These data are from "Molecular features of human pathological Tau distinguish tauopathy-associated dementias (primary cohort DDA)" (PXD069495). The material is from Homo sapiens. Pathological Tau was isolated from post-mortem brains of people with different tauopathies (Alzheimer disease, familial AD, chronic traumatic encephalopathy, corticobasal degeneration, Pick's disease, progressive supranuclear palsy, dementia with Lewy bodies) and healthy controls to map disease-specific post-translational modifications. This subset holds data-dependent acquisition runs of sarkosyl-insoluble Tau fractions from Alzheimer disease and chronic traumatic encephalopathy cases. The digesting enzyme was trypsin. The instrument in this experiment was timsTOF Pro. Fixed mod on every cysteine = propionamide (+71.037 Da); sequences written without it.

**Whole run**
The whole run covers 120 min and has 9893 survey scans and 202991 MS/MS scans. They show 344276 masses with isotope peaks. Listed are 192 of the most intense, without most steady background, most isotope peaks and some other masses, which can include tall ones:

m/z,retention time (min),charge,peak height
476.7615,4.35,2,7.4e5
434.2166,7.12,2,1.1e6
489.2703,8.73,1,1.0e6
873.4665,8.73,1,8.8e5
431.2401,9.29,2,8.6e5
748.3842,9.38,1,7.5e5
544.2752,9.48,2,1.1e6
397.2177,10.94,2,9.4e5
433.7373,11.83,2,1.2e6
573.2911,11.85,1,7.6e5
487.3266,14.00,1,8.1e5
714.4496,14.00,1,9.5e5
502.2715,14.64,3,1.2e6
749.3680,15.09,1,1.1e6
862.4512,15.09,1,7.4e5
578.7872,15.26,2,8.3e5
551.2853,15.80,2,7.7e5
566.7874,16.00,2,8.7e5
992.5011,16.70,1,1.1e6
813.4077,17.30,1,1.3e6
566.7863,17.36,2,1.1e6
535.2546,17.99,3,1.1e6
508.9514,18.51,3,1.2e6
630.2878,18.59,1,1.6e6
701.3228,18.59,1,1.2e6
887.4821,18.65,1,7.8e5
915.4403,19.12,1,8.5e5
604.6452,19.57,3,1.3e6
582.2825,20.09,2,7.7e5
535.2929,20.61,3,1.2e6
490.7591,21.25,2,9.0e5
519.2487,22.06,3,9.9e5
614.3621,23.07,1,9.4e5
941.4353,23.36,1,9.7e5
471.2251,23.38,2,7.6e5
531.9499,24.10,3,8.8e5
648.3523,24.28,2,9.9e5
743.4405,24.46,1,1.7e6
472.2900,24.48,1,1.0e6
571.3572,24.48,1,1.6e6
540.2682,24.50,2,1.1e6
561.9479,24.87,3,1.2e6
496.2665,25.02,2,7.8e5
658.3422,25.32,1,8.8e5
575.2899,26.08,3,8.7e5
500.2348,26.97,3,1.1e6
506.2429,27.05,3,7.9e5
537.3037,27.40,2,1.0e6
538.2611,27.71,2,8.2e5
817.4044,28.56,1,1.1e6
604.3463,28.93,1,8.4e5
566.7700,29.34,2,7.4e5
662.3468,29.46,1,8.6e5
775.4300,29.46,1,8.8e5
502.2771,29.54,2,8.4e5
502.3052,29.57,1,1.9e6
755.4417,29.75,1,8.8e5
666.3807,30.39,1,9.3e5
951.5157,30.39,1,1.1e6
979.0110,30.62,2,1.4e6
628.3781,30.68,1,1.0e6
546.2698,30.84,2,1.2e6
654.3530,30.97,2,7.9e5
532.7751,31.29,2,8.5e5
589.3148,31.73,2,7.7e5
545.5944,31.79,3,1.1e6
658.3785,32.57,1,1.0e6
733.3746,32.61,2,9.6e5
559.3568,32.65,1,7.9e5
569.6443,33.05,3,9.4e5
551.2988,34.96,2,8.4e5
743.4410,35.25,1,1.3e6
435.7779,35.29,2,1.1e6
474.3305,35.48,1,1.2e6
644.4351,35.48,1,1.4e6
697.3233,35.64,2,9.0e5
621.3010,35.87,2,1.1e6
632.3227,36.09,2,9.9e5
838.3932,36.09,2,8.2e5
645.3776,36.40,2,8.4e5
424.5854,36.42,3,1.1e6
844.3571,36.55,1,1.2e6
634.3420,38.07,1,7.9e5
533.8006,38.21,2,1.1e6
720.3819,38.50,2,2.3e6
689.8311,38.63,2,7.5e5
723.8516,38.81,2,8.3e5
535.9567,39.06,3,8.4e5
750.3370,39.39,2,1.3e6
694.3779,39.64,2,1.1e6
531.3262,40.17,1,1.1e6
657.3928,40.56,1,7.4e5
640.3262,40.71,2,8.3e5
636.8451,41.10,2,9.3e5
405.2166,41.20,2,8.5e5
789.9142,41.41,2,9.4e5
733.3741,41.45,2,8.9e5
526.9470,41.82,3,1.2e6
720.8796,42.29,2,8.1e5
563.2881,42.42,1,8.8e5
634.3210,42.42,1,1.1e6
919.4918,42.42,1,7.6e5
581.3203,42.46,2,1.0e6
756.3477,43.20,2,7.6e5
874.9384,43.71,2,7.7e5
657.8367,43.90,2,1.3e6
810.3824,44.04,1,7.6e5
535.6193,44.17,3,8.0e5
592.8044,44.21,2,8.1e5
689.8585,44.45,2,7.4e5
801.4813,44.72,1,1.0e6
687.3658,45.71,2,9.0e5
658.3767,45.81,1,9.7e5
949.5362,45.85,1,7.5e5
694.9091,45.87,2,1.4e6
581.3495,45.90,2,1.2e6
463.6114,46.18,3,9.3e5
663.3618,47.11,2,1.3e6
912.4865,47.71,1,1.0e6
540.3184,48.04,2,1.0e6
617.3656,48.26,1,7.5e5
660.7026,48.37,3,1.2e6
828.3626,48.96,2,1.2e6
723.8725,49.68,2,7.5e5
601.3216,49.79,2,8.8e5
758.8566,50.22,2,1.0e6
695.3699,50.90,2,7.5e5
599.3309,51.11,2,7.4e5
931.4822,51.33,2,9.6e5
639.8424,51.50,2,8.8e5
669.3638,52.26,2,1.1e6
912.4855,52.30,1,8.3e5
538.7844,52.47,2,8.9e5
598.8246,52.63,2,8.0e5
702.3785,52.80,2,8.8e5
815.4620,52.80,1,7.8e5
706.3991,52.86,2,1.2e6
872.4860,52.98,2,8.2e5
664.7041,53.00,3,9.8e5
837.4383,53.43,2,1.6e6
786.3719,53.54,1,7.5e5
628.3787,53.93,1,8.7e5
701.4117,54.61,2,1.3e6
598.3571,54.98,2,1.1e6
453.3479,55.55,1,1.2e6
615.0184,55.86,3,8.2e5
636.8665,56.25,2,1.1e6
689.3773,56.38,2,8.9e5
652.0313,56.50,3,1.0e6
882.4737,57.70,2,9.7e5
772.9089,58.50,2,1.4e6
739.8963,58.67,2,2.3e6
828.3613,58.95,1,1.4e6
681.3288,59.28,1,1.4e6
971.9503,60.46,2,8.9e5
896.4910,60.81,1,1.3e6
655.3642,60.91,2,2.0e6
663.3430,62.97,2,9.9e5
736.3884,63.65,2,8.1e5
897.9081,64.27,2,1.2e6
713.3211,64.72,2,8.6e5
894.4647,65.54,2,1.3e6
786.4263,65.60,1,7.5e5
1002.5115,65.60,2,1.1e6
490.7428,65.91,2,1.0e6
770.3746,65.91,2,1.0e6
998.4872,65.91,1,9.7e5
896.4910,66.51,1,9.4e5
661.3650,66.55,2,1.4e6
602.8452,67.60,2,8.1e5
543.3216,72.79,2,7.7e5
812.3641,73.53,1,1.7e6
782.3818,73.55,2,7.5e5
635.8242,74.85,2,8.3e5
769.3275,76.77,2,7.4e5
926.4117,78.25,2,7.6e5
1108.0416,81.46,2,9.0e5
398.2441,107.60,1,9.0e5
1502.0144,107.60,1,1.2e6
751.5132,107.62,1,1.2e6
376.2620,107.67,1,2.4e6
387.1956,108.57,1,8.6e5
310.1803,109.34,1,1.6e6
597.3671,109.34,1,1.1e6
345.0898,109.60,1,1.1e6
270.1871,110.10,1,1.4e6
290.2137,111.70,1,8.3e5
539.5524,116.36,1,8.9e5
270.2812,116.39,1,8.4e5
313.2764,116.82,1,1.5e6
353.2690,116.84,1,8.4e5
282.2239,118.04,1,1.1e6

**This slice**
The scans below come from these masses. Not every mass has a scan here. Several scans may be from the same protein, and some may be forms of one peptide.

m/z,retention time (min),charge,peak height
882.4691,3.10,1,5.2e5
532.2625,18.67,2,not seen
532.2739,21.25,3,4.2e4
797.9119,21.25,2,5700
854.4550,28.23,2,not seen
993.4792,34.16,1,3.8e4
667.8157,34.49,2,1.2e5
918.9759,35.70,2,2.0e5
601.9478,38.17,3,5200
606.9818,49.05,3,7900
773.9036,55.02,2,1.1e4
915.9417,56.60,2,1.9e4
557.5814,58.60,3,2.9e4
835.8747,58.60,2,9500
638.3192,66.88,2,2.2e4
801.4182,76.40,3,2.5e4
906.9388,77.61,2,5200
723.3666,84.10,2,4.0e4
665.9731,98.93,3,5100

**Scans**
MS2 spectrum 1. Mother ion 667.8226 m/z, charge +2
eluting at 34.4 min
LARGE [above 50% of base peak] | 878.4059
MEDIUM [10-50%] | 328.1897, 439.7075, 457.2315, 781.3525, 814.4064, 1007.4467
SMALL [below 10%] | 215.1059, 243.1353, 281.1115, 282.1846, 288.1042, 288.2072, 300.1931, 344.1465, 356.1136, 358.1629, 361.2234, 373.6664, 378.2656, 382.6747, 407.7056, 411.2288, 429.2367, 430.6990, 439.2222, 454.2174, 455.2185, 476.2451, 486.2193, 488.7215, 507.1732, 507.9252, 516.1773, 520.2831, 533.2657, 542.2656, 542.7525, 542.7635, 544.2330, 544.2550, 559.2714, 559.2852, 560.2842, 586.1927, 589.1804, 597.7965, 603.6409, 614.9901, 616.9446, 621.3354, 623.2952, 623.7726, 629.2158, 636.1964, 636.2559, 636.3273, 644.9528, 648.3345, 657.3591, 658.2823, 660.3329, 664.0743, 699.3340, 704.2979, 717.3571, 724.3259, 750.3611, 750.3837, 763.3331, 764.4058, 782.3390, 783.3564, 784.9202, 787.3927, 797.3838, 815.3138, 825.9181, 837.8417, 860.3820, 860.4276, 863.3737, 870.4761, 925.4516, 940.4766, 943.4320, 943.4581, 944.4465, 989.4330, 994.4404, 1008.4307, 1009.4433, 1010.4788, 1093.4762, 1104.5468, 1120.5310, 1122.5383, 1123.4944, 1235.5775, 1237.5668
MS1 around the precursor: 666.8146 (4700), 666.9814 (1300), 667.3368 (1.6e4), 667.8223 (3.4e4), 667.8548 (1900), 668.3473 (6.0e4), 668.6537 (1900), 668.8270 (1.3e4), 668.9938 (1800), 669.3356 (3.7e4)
Suggested sequence: VDLEPGTM(+15.99)DSVR
Chance of being right: 99%
Source protein: Tubulin beta-4A chain (TUBB4A, P04350) (or a close relative)
Assigned peaks: y3 = 361.22, y4 = 476.25, y6 = 724.33, y7 = 781.35, y8 = 878.41, y8++ = 439.71, y9 = 1007.45, y10 = 1120.53, y11 = 1235.58, b2 = 215.11, b3 = 328.19, b4 = 457.23, y5-CH4SO = 559.29, y6-CH4SO = 660.33, y7-CH4SO = 717.36, y7-H2O = 763.33, y8-CH4SO = 814.41, y8-H2O = 860.38, y8-CH4SO++ = 407.71, y8-H2O++ = 430.70, y9-H2O = 989.43, b4-H2O = 439.22, a3 = 300.19, a4 = 429.24, int LE = 243.14, int DLE = 358.16, int DLEP = 455.22

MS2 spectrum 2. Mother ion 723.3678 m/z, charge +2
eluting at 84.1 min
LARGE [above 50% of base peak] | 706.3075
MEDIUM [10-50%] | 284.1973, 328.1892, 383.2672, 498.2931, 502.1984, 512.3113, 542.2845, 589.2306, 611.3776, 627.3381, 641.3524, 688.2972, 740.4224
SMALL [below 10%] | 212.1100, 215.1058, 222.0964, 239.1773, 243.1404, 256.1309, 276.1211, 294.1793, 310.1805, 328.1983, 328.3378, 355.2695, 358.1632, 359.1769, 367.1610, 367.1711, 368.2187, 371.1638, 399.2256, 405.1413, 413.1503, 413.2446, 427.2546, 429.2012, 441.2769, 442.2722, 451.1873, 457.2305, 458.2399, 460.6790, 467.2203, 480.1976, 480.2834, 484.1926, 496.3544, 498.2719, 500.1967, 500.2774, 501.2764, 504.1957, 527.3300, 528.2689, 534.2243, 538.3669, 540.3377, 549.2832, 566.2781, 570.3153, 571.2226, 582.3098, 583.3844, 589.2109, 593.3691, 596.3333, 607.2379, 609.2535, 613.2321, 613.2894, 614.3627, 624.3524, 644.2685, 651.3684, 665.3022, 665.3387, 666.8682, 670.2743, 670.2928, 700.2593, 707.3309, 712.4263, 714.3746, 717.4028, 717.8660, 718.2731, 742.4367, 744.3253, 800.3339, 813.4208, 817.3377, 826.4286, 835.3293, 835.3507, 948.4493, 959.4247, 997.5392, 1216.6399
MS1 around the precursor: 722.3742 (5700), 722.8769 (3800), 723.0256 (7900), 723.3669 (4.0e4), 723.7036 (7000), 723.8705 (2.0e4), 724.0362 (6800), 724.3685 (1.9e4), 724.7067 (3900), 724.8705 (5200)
Suggested sequence: AVLVDLEPGTMDSV
Chance of being right: 99%
Source protein: Tubulin beta-4A chain (TUBB4A, P04350) (or a close relative)
Assigned peaks: y4 = 451.19, y6 = 609.25, y7 = 706.31, y8 = 835.35, b3 = 284.20, b4 = 383.27, b5 = 498.29, b6 = 611.38, b7 = 740.42, y5-H2O = 534.22, y7-H2O = 688.30, y8-H2O = 817.34, b5-H2O = 480.28, b6-H2O = 593.37, a4 = 355.27, a6 = 583.38, a7 = 712.43, int PGT = 256.13, int LVD = 328.19, int DLE = 358.16, int GTMD = 405.14, int VLVD = 427.25, int VDLE = 457.23, int PGTMD = 502.20, int PGTMDS = 589.23

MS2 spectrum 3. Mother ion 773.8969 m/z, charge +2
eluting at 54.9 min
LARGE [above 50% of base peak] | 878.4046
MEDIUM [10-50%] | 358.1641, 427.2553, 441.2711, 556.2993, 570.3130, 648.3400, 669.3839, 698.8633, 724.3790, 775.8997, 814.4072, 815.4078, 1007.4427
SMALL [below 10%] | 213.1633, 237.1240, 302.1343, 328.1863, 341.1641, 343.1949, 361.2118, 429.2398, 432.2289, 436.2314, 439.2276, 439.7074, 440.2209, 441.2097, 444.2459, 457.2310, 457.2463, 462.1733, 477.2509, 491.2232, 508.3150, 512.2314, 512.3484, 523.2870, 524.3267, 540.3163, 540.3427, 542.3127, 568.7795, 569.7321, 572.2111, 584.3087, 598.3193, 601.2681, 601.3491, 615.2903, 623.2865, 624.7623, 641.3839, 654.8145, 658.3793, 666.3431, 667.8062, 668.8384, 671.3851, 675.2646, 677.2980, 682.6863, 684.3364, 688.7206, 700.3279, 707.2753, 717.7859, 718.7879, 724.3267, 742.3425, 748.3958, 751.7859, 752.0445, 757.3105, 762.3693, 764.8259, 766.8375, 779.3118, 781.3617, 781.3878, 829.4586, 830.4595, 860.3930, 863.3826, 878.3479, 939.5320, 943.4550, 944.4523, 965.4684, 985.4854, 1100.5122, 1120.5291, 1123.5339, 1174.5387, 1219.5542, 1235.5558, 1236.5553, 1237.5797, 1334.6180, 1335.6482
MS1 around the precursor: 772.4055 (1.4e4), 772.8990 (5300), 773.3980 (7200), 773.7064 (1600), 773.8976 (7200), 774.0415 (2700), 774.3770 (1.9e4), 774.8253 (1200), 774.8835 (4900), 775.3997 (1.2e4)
Relative to scan 1, the neutral mass is about 212.15 Da heavier. The peaks in common include scan 1's y6, y7, y8, y8++, y9, y10 and y11. Moved by the same mass: that scan's b2 to 427.26 (b4 here), b3 to 540.34 (b5 here), b4 to 669.38 (b6 here).
Suggested sequence: VLVDLEPGTM(+15.99)DSVR
Chance of being right: 99%
Source protein: Tubulin beta-4A chain (TUBB4A, P04350) (or a close relative)
Assigned peaks: y5 = 623.29, y6 = 724.33, y7 = 781.36, y8 = 878.40, y8++ = 439.71, y9 = 1007.44, y10 = 1120.53, y11 = 1235.56, y12 = 1334.62, y12++ = 667.81, b2 = 213.16, b4 = 427.26, b5 = 540.34, b6 = 669.38, y8-CH4SO = 814.41, y8-H2O = 860.39, y9-CH4SO = 943.46, a5 = 512.35, a6 = 641.38, int DSV = 302.13, int LVD = 328.19, int DLE = 358.16, int LVDL = 441.27, int VDLE = 457.23, y11 13C = 1236.56

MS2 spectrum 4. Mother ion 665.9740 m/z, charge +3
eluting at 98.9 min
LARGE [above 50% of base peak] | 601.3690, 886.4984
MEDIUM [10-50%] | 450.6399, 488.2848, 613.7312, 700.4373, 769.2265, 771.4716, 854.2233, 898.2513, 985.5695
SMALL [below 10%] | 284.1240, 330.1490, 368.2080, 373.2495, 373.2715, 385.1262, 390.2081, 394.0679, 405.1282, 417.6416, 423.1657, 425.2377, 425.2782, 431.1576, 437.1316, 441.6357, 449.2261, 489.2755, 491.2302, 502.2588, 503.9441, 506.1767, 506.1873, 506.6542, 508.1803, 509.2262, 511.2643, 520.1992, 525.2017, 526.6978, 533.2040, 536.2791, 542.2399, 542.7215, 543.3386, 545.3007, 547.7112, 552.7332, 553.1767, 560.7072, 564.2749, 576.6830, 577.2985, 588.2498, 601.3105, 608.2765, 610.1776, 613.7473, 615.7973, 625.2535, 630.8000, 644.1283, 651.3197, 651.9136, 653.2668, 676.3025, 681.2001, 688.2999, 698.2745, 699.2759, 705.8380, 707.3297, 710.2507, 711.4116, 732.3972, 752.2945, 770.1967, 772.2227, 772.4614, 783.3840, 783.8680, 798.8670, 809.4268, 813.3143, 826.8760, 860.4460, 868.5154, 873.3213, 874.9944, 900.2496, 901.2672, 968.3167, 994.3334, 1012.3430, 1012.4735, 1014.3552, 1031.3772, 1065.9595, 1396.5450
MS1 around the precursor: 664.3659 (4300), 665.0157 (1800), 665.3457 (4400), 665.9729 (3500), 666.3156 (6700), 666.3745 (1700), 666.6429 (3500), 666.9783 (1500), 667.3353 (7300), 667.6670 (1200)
Suggested sequence: GHYTEGAELVDAVLDVVR and an iron(III) ion in place of three protons (+52.911 Da), position not fixed by the fragments
Chance of being right: 90%
Source protein: Tubulin beta-4A chain (TUBB4A, P04350) (or a close relative)
Assigned peaks: y3 = 373.25, y4 = 488.28, y5 = 601.37, y6 = 700.44, y7 = 771.47, y8 = 886.50, y9 = 985.57, b7 = 769.23, b8 = 898.25, b9++ = 506.18, b13++ = 698.27

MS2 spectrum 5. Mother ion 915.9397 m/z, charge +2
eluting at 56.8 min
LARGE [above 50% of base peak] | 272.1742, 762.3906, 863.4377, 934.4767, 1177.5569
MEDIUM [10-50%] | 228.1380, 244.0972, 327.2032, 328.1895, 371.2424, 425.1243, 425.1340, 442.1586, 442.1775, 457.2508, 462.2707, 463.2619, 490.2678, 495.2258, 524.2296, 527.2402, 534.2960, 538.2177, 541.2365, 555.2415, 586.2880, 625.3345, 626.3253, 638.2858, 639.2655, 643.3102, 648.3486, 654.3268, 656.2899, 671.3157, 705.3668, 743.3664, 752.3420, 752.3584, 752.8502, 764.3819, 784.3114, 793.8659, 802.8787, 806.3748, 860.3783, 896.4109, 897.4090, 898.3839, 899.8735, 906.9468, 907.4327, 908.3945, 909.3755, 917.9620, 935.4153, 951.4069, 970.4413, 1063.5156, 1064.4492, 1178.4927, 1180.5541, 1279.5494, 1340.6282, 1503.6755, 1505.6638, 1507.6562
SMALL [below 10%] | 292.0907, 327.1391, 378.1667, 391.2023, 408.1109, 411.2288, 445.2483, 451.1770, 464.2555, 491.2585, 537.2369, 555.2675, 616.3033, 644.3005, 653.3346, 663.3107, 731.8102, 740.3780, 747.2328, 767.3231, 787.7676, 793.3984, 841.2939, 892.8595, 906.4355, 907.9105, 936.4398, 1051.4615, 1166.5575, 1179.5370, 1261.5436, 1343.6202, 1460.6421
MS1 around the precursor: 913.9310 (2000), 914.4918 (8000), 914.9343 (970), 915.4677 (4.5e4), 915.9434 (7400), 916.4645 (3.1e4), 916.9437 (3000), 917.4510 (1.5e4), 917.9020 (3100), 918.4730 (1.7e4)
Suggested sequence: INVYYNEATGGNYVPR picked at isotope +1
Chance of being right: 80%
Could also be: IN(+0.98)VYYNEATGGNYVPR 10%
The 1 Da shift has two readings: isotope or deamidation.
Source protein: Tubulin beta-4A chain (TUBB4A, P04350)
Assigned peaks, taking the likeliest candidate: y2 = 272.17, y3 = 371.24, y4 = 534.30, y5 = 648.35, y6 = 705.37, y7 = 762.39, y8 = 863.44, y9 = 934.48, y10 = 1063.52, y11 = 1177.56, y12 = 1340.63, y13 = 1503.68, y13++ = 752.34, b2 = 228.14, b3 = 327.20, b4 = 490.27, b5 = 653.33, b7 = 896.41, b9-NH3 = 1051.46, b12-NH3 = 1279.55, a4 = 462.27, a5 = 625.33, parent-H2O++ = 906.44, parent-NH3++ = 906.95, y13++ 13C = 752.85, b7 13C = 897.41

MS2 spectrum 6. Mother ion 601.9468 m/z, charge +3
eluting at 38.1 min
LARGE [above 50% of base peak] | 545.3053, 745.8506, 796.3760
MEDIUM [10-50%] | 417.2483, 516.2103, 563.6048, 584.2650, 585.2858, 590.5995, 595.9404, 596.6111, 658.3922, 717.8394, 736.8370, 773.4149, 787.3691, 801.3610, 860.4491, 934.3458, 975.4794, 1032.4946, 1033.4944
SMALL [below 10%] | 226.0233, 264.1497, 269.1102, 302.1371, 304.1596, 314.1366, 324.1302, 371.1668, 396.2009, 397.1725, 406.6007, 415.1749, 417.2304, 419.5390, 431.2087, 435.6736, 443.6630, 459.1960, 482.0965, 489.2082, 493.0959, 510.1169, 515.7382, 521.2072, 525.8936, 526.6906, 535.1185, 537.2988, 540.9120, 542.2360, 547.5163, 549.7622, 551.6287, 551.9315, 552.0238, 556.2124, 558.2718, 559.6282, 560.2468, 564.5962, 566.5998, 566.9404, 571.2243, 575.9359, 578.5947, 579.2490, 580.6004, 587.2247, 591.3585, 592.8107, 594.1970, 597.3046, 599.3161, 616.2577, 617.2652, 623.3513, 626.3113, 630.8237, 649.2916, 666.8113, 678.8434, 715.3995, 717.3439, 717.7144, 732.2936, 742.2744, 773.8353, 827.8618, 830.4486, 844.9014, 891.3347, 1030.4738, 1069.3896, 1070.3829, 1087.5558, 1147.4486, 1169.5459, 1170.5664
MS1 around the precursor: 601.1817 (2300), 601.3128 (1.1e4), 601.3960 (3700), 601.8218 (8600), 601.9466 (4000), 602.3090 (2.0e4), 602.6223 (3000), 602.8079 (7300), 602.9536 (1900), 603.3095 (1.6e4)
Suggested sequence: DPTGTYHGDSDLQLER
Chance of being right: 99%
Source protein: Tubulin beta-4A chain (TUBB4A, P04350) (or a close relative)
Assigned peaks: y2 = 304.16, y3 = 417.25, y4 = 545.31, y5 = 658.39, y6 = 773.41, y7 = 860.45, y8 = 975.48, y9 = 1032.49, y10 = 1169.55, y10++ = 585.29, y11++ = 666.81, y12++ = 717.34, y13++ = 745.85, y14++ = 796.38, y15++ = 844.90, y15+++ = 563.60, b3 = 314.14, b8++ = 415.17, b10++ = 516.21, y4-H2O++ = 264.15, y13-H2O++ = 736.84, y14-H2O++ = 787.37, b6-H2O = 617.27, parent-H2O+++ = 595.94, y9 13C = 1033.49

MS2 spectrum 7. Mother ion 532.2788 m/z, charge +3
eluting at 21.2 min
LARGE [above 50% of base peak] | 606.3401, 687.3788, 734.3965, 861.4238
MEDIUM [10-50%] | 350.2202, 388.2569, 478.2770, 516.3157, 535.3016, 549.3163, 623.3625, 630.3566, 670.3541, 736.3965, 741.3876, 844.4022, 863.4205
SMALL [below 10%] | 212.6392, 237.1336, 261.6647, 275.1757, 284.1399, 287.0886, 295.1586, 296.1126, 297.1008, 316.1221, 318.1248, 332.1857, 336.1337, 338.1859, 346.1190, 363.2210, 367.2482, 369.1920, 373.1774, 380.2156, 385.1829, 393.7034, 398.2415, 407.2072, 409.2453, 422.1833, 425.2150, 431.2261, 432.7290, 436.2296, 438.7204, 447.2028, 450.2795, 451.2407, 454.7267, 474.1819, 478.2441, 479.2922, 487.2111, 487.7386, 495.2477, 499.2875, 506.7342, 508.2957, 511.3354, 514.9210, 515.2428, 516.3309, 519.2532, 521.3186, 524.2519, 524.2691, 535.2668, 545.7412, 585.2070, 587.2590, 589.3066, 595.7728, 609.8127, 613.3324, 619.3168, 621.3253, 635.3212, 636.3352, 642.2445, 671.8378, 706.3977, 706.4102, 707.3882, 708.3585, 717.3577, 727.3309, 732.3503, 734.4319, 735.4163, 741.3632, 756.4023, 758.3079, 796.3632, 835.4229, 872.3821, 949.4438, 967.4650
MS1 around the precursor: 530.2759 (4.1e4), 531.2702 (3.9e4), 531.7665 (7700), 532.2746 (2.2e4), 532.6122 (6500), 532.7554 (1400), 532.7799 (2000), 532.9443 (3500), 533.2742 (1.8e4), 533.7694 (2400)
Suggested sequence: VHIQAGQCGNQIGAK
Chance of being right: 50%
Could also be: VHLQAGQCGNQIGAK 50%
Leucine and isoleucine cannot be told apart here.
Source protein: Tubulin beta-4A chain (TUBB4A, P04350) (or a close relative)
Assigned peaks, taking the likeliest candidate: y3 = 275.18, y4 = 388.26, y5 = 516.32, y6 = 630.36, y7 = 687.38, y8 = 861.42, y9++ = 495.25, b2 = 237.13, b3 = 350.22, b4 = 478.28, b5 = 549.32, b6 = 606.34, b7 = 734.40, b8++ = 454.73, y5-NH3 = 499.29, y6-NH3 = 613.33, y7-NH3 = 670.35, y8-NH3 = 844.40, y10-NH3++ = 515.24, b6-NH3 = 589.31, b6-NH3++ = 295.16, b7-NH3 = 717.36, b11-NH3++ = 595.77, a5 = 521.32, a7 = 706.40, int CGN = 346.12, int QAGQ = 385.18, int QCGN = 474.18

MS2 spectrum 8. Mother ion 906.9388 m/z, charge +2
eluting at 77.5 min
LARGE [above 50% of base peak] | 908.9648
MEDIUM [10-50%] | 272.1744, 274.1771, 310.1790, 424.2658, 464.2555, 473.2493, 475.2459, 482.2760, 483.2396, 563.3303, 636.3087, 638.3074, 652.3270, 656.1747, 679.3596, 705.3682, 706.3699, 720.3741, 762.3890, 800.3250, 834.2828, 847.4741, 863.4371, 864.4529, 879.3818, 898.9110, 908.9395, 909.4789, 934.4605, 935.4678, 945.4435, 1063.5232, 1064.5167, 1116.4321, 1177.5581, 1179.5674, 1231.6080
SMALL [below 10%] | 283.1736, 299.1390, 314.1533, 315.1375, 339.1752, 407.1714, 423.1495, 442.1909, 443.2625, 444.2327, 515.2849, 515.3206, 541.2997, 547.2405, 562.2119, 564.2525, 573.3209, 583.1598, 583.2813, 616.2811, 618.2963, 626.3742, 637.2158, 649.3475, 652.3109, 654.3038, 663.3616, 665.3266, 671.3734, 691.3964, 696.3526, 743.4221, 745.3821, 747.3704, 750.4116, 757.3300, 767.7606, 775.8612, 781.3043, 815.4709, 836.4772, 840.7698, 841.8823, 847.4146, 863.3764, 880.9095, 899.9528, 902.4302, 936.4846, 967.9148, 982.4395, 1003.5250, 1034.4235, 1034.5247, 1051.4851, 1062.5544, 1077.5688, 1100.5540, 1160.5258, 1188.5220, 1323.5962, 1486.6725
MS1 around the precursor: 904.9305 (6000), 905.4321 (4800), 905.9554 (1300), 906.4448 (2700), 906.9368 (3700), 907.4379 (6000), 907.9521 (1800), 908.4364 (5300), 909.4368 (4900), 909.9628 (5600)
Suggested sequence: IN(-17.03)VYYNEATGGNYVPR
Chance of being right: 70%
Source protein: Tubulin beta-4A chain (TUBB4A, P04350), if the peptide is right
Assigned peaks: y2 = 272.17, y6 = 705.37, y7 = 762.39, y8 = 863.44, y9 = 934.46, y10 = 1063.52, y11 = 1177.56, b3 = 310.18, b5 = 636.31, b7 = 879.38, b9 = 1051.49, y11-NH3 = 1160.53, y12-NH3 = 1323.60, y13-NH3 = 1486.67, y15-NH3++ = 841.88, b5-H2O = 618.30, y9 13C = 935.47

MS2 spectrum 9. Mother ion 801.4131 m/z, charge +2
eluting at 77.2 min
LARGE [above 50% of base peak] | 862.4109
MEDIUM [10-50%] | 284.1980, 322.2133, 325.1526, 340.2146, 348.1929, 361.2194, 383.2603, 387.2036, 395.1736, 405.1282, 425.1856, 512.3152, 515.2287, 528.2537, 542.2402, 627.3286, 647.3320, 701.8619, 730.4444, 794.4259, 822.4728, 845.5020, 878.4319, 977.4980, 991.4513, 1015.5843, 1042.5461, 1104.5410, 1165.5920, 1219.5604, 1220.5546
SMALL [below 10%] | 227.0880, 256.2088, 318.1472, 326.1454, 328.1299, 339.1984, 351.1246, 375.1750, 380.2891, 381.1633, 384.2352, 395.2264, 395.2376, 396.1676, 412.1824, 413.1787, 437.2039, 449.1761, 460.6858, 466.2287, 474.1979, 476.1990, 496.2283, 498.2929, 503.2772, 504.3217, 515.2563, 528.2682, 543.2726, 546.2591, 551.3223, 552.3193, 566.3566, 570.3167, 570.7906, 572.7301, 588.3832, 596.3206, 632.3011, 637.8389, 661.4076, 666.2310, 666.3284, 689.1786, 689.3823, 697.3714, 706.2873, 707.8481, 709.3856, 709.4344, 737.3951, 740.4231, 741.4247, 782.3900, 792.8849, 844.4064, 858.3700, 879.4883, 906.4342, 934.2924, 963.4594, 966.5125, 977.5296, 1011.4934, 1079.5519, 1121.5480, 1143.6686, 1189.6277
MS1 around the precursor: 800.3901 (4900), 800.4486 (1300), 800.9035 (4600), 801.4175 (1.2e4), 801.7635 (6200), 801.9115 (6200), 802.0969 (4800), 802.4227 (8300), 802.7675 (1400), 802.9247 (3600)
Compared with scan 2, this peptide measures about 156.09 Da heavier. The peaks in common include scan 2's b3, b4, b5 and b7. Moved by the same mass: scan 2's y7 to 862.41 (y8 here), y8 to 991.45 (y9 here).
Suggested sequence: AVLVDLEPGTMDSVR
Chance of being right: 90%
Source protein: Tubulin beta-4A chain (TUBB4A, P04350) (or a close relative)
Assigned peaks: y3 = 361.22, y8 = 862.41, y9 = 991.45, y9++ = 496.23, y10 = 1104.54, y11 = 1219.56, b3 = 284.20, b4 = 383.26, b5 = 498.29, b7 = 740.42, y8-H2O = 844.41, y13-NH3++ = 707.85, b10-H2O = 977.53

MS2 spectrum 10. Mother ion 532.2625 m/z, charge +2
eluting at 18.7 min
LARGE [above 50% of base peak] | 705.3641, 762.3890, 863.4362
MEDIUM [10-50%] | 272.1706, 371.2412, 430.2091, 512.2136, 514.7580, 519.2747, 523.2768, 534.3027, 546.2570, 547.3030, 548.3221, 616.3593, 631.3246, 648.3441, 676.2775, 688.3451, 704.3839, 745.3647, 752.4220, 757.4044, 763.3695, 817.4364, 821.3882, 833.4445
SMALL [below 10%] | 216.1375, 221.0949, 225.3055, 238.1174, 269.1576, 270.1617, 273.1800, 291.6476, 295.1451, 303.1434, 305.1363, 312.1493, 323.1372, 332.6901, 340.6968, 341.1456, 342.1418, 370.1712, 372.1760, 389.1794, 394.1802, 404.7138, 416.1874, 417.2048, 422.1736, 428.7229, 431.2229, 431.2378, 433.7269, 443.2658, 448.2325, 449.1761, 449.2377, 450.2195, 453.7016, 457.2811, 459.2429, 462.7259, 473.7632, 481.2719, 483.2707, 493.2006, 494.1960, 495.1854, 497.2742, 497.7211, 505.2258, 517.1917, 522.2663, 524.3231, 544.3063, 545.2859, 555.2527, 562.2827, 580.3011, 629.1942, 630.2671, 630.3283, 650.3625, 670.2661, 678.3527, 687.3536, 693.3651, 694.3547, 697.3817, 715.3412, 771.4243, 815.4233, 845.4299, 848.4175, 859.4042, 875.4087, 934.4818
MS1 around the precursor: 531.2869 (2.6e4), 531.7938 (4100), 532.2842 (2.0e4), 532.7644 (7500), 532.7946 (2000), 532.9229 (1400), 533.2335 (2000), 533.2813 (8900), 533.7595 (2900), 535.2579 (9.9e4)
Suggested sequence: EATGGNYVPR
Chance of being right: 99%
Source protein: Tubulin beta-4A chain (TUBB4A, P04350)
Assigned peaks: y2 = 272.17, y3 = 371.24, y4 = 534.30, y5 = 648.34, y6 = 705.36, y7 = 762.39, y8 = 863.44, y9 = 934.48, y5-NH3 = 631.32, y6-NH3 = 688.35, y7-NH3 = 745.36, y8-H2O = 845.43, b4-H2O = 341.15, b6-H2O = 512.21

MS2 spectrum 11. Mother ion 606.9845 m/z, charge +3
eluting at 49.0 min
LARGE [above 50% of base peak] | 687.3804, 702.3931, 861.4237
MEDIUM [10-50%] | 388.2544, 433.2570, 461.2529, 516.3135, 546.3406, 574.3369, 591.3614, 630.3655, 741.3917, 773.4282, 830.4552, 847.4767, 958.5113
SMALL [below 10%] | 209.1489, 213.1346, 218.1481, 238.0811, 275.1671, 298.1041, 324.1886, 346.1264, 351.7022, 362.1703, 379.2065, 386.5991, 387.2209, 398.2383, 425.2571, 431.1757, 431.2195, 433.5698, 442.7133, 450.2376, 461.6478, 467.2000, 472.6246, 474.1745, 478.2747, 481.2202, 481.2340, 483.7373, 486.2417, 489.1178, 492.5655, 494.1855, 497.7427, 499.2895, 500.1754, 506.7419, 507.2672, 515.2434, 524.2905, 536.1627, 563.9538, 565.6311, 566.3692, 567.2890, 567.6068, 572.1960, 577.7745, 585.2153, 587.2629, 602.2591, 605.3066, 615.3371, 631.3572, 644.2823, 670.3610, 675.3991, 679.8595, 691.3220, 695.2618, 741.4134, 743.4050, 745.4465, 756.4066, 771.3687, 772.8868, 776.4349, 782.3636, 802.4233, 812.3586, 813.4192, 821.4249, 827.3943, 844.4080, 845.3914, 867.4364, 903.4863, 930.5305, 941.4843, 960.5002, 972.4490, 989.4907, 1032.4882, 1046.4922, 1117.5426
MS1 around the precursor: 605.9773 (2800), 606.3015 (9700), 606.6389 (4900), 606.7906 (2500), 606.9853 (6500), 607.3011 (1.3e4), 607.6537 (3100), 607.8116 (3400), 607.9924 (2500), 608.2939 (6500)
Suggested sequence: E(-18.01)IVHIQAGQCGNQIGAK
Chance of being right: 40%
Could also be: E(-18.01)IVHLQAGQCGNQIGAK 40%
Leucine and isoleucine cannot be told apart here.
Source protein: Tubulin beta-4A chain (TUBB4A, P04350) (or a close relative)
Assigned peaks, taking the likeliest candidate: y2 = 218.15, y3 = 275.17, y4 = 388.25, y5 = 516.31, y6 = 630.37, y7 = 687.38, y8 = 861.42, y8++ = 431.22, y9 = 989.49, y10 = 1046.49, y11 = 1117.54, b3 = 324.19, b4 = 461.25, b5 = 574.34, b6 = 702.39, b6++ = 351.70, b7 = 773.43, b7++ = 387.22, b8 = 830.46, b9 = 958.51, b14++ = 772.89, y5-NH3 = 499.29, y7-NH3 = 670.36, y8-NH3 = 844.41, y9-NH3 = 972.45, y10-NH3++ = 515.24, b7-NH3 = 756.41, b8-NH3 = 813.42, b9-NH3 = 941.48, a4 = 433.26, a5 = 546.34, int HIQ = 379.21, int QCGN = 474.17, int VHIQ = 478.27

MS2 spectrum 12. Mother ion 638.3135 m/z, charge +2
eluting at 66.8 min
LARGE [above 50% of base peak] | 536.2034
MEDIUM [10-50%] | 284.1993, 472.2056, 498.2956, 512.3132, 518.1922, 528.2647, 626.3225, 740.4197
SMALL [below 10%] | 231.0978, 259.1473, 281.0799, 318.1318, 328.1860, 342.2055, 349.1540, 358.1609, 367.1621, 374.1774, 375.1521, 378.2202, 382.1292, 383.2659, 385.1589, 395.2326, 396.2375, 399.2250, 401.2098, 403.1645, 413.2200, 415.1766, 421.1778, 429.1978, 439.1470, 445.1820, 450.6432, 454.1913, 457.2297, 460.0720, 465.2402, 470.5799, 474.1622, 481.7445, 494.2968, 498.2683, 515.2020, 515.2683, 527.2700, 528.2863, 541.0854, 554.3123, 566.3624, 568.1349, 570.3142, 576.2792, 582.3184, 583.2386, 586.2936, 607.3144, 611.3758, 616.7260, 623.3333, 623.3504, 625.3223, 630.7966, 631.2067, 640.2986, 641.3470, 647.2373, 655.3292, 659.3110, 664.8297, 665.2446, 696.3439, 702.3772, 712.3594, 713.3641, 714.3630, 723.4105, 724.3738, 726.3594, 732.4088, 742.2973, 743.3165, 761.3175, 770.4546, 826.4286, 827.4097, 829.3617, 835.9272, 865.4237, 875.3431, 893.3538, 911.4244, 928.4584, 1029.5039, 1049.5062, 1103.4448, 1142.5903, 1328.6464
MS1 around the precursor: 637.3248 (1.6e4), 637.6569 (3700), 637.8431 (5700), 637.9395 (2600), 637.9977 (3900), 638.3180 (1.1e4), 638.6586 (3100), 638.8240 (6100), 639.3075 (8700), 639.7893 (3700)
Compared with scan 2, the neutral mass is about 170.11 Da lighter. Recurring here: scan 2's b3, b4, b5, b6 and b7. Shifted by that mass: scan 2's y4 to 281.08 (y2 here), y6 to 439.15 (y4 here), y7 to 536.20 (y5 here), y8 to 665.24 (y6 here).
Suggested sequence: AVLVDLEPGTM(+15.99)D
Chance of being right: 99%
Source protein: Tubulin beta-4A chain (TUBB4A, P04350) (or a close relative)
Assigned peaks: y2 = 281.08, y3 = 382.13, y4 = 439.15, y5 = 536.20, y6 = 665.24, y8 = 893.35, b3 = 284.20, b4 = 383.27, b5 = 498.30, b6 = 611.38, b7 = 740.42, b11 = 1142.59, y3-CH4SO = 318.13, y4-CH4SO = 375.15, y5-CH4SO = 472.21, y5-H2O = 518.19, y6-H2O = 647.24, y8-CH4SO = 829.36, y8-H2O = 875.34, int LVD = 328.19, int DLE = 358.16, int PGTM(+15.99) = 403.16, int VDLE = 457.23

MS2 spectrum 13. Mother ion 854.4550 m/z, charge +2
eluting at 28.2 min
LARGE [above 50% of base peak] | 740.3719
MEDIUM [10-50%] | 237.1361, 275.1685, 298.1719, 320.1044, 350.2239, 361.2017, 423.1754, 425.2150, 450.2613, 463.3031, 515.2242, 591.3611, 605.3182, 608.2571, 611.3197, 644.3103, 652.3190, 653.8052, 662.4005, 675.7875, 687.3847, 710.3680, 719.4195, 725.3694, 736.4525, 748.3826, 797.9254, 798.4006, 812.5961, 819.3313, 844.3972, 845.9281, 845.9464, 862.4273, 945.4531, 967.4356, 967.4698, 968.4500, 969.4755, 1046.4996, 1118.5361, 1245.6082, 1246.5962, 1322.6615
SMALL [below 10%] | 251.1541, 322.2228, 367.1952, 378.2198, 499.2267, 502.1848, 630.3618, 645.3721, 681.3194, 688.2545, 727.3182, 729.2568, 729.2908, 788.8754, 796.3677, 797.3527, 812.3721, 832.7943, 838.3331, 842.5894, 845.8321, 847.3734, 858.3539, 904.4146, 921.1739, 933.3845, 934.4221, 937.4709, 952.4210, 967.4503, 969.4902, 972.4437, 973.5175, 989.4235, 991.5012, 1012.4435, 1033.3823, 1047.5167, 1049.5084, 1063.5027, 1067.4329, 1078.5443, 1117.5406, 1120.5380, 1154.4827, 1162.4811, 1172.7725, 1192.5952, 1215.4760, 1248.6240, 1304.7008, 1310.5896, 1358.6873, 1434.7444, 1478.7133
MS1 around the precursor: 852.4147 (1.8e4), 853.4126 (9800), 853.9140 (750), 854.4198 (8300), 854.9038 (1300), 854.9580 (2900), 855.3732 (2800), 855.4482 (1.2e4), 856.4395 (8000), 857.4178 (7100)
Suggested sequence: IVHIQAGQCGNQIGAK
Chance of being right: 50%
Could also be: IVHLQAGQCGNQIGAK 50%
Leucine and isoleucine cannot be told apart here.
Source protein: Tubulin beta-4A chain (TUBB4A, P04350) (or a close relative)
Assigned peaks, taking the likeliest candidate: y3 = 275.17, y6 = 630.36, y7 = 687.38, y10 = 1046.50, y11 = 1117.54, y12 = 1245.61, y13 = 1358.69, y14++ = 748.38, y15++ = 797.93, b3 = 350.22, b4 = 463.30, b5 = 591.36, b6 = 662.40, b7 = 719.42, b10 = 1078.54, b11 = 1192.60, y8-NH3 = 844.40, y9-NH3 = 972.44, y14-NH3 = 1478.71, b6-NH3 = 645.37, b12-NH3++ = 652.32, a3 = 322.22, parent-NH3++ = 845.95

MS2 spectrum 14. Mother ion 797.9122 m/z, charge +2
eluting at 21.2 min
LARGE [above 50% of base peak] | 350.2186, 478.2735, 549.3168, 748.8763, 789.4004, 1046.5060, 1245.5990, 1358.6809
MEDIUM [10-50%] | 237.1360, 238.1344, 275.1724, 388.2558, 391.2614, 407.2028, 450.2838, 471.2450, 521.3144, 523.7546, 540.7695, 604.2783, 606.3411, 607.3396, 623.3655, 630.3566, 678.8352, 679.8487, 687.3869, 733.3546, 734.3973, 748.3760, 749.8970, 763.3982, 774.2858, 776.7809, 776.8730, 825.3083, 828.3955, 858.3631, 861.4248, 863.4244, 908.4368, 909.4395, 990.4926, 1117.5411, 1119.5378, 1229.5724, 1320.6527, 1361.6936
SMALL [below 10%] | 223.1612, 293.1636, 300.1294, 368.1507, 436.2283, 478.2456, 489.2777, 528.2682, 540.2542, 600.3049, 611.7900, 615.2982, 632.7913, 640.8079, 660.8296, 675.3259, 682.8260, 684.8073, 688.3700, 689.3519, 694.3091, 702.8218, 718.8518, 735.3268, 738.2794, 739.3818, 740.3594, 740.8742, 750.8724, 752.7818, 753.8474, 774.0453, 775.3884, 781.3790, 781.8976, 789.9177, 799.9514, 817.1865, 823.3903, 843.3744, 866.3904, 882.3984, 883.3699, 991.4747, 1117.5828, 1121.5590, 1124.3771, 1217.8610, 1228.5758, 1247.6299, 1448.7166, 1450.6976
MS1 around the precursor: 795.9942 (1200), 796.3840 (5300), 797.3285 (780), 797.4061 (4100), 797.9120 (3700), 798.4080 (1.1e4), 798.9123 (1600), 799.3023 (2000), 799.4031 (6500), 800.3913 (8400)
Suggested sequence: VHIQAGQCGNQIGAK
Chance of being right: 50%
Could also be: VHLQAGQCGNQIGAK 50%
Leucine and isoleucine cannot be told apart here.
Source protein: Tubulin beta-4A chain (TUBB4A, P04350) (or a close relative)
Assigned peaks, taking the likeliest candidate: y3 = 275.17, y4 = 388.26, y6 = 630.36, y7 = 687.39, y8 = 861.42, y10 = 1046.51, y10++ = 523.75, y11 = 1117.54, y12 = 1245.60, y13 = 1358.68, y13++ = 679.85, y14++ = 748.38, b2 = 237.14, b3 = 350.22, b4 = 478.27, b5 = 549.32, b6 = 606.34, b7 = 734.40, b8 = 908.44, b10++ = 540.25, b11++ = 604.28, b12 = 1320.65, b12++ = 660.83, b13++ = 689.35, b14 = 1448.72, y12-NH3 = 1228.58, a4 = 450.28, parent-NH3++ = 789.40, int GNQ = 300.13, b8 13C = 909.44

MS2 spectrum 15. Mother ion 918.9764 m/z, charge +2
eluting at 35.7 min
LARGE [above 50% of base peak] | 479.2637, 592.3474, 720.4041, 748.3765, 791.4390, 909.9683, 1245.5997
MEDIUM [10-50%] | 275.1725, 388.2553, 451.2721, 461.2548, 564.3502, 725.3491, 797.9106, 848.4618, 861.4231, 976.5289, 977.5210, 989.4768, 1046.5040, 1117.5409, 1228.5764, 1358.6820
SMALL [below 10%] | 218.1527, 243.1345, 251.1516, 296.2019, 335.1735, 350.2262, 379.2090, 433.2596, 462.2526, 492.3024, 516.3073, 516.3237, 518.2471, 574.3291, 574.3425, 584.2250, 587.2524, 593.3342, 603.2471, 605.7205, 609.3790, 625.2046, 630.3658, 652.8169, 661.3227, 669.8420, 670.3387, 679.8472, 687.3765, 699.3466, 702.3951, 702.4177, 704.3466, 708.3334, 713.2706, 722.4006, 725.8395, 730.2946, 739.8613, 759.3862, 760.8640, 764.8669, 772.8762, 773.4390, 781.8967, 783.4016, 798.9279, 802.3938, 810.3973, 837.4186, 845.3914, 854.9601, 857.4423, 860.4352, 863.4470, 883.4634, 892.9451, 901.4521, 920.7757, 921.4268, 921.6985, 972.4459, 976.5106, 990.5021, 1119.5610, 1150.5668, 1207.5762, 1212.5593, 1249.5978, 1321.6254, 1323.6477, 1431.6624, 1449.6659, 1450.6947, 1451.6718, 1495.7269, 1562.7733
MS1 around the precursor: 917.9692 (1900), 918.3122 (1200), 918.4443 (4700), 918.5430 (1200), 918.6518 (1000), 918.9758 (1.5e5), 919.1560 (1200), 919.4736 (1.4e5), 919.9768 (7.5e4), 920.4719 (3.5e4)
Suggested sequence: EIVHIQAGQCGNQIGAK
Chance of being right: 50%
Could also be: EIVHLQAGQCGNQIGAK 50%
Leucine and isoleucine cannot be told apart here.
Source protein: Tubulin beta-4A chain (TUBB4A, P04350) (or a close relative)
Assigned peaks, taking the likeliest candidate: y2 = 218.15, y3 = 275.17, y4 = 388.26, y5 = 516.31, y6 = 630.37, y7 = 687.38, y8 = 861.42, y9 = 989.48, y10 = 1046.50, y11 = 1117.54, y12 = 1245.60, y13 = 1358.68, y13++ = 679.85, y14 = 1495.73, y14++ = 748.38, y15++ = 797.91, b2 = 243.13, b4 = 479.26, b5 = 592.35, b6 = 720.40, b7 = 791.44, b8 = 848.46, b9 = 976.53, b10 = 1150.57, b11 = 1207.58, b12 = 1321.63, b12++ = 661.32, b13 = 1449.67, b13++ = 725.35, b14 = 1562.77, b14++ = 781.90, b15++ = 810.40, y9-NH3 = 972.45, y12-NH3 = 1228.58, y14-NH3++ = 739.86, b4-H2O = 461.25, b5-H2O = 574.33, b6-H2O = 702.40, b7-H2O = 773.44, b12-NH3++ = 652.82, b13-H2O = 1431.66, b14-H2O++ = 772.88, b16-NH3++ = 837.42, a5 = 564.35, parent-H2O++ = 909.97, int HI = 251.15, int HIQ = 379.21

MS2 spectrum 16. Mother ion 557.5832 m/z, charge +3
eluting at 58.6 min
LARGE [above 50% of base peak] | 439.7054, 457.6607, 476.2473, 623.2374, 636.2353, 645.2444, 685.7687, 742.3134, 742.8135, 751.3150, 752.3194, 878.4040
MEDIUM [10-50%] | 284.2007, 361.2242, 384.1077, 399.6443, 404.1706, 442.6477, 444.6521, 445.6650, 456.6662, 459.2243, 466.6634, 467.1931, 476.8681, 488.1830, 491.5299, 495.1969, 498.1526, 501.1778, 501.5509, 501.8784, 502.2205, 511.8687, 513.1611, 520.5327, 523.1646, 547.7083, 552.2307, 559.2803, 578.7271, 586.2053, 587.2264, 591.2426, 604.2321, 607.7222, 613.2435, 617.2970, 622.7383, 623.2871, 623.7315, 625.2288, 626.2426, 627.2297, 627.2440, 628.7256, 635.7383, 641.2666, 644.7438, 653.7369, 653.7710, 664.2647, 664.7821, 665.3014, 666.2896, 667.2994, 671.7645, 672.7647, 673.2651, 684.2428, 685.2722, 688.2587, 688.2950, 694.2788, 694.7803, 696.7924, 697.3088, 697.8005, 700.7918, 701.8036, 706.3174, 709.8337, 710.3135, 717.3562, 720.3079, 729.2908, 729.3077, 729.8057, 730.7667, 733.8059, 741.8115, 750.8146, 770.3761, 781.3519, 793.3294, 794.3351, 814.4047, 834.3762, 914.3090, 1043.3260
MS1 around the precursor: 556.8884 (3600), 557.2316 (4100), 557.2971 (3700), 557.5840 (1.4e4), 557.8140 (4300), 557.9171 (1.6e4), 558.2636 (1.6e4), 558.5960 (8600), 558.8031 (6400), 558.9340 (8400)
Against scan 3, the neutral mass is about 123.95 Da heavier. Shared peaks include scan 3's y5, y7, y8 and y8++. Shifted by that mass: that scan's b6 to 793.33 (b7 here).
Suggested sequence: AVLVDLEPGTM(+15.99)DSVR and an iron(III) ion in place of three protons (+52.911 Da), position not fixed by the fragments
Chance of being right: 90%
Source protein: Tubulin beta-4A chain (TUBB4A, P04350) (or a close relative)
Assigned peaks: y3 = 361.22, y4 = 476.25, y5 = 623.29, y7 = 781.35, y8 = 878.40, y8++ = 439.71, y10++ = 587.23, y11++ = 644.74, y12++ = 694.28, y13++ = 750.81, b3 = 284.20, b7 = 793.33, y4-NH3 = 459.22, y6-H2O = 706.32, y7-CH4SO = 717.36, y8-CH4SO = 814.40, y9-NH3 = 1043.33, y11-H2O++ = 635.74, y11-NH3++ = 636.24, y12-H2O++ = 685.27, y12-NH3++ = 685.77, y13-H2O++ = 741.81, y13-NH3++ = 742.31, y13-NH3++ 13C = 742.81

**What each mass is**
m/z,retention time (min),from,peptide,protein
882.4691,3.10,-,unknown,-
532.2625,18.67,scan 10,EATGGNYVPR,TUBB4A
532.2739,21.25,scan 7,VHIQAGQCGNQIGAK (I or L uncertain),TUBB4A (or a close relative)
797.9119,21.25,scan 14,VHIQAGQCGNQIGAK (I or L uncertain),TUBB4A (or a close relative)
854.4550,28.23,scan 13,IVHIQAGQCGNQIGAK (I or L uncertain),TUBB4A (or a close relative)
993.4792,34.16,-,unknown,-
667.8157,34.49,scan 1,VDLEPGTM(+15.99)DSVR,TUBB4A (or a close relative)
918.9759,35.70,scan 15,EIVHIQAGQCGNQIGAK (I or L uncertain),TUBB4A (or a close relative)
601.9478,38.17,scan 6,DPTGTYHGDSDLQLER,TUBB4A (or a close relative)
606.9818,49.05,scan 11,E(-18.01)IVHIQAGQCGNQIGAK (I or L uncertain),TUBB4A (or a close relative)
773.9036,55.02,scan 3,VLVDLEPGTM(+15.99)DSVR,TUBB4A (or a close relative)
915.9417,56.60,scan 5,INVYYNEATGGNYVPR picked at isotope +1 (uncertain),TUBB4A
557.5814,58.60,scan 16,AVLVDLEPGTM(+15.99)DSVR with an iron(III) ion in place of three protons (+52.911 Da); the site is not settled,TUBB4A (or a close relative)
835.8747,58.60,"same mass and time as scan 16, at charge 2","AVLVDLEPGTM(+15.99)DSVR and an iron(III) ion in place of three protons (+52.911 Da), position not fixed by the fragments",TUBB4A (or a close relative)
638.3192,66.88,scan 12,AVLVDLEPGTM(+15.99)D,TUBB4A (or a close relative)
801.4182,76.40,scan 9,AVLVDLEPGTMDSVR,TUBB4A (or a close relative)
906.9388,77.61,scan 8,IN(-17.03)VYYNEATGGNYVPR (uncertain),"TUBB4A, if the peptide is right"
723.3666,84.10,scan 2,AVLVDLEPGTMDSV,TUBB4A (or a close relative)
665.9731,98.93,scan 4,GHYTEGAELVDAVLDVVR with an iron(III) ion in place of three protons (+52.911 Da); the site is not settled,TUBB4A (or a close relative)

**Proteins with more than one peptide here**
- Scans 1, 2, 3, 4, 5, 6, 7, 9, 10, 11, 12, 13, 14, 15 and 16: 12 peptides of Tubulin beta-4A chain (TUBB4A, P04350). These scans cover residues 3-19, 31-77 and 104-121 of its 444 residues. 10 of the peptides could also come from a close relative. Scan 8 may belong here too.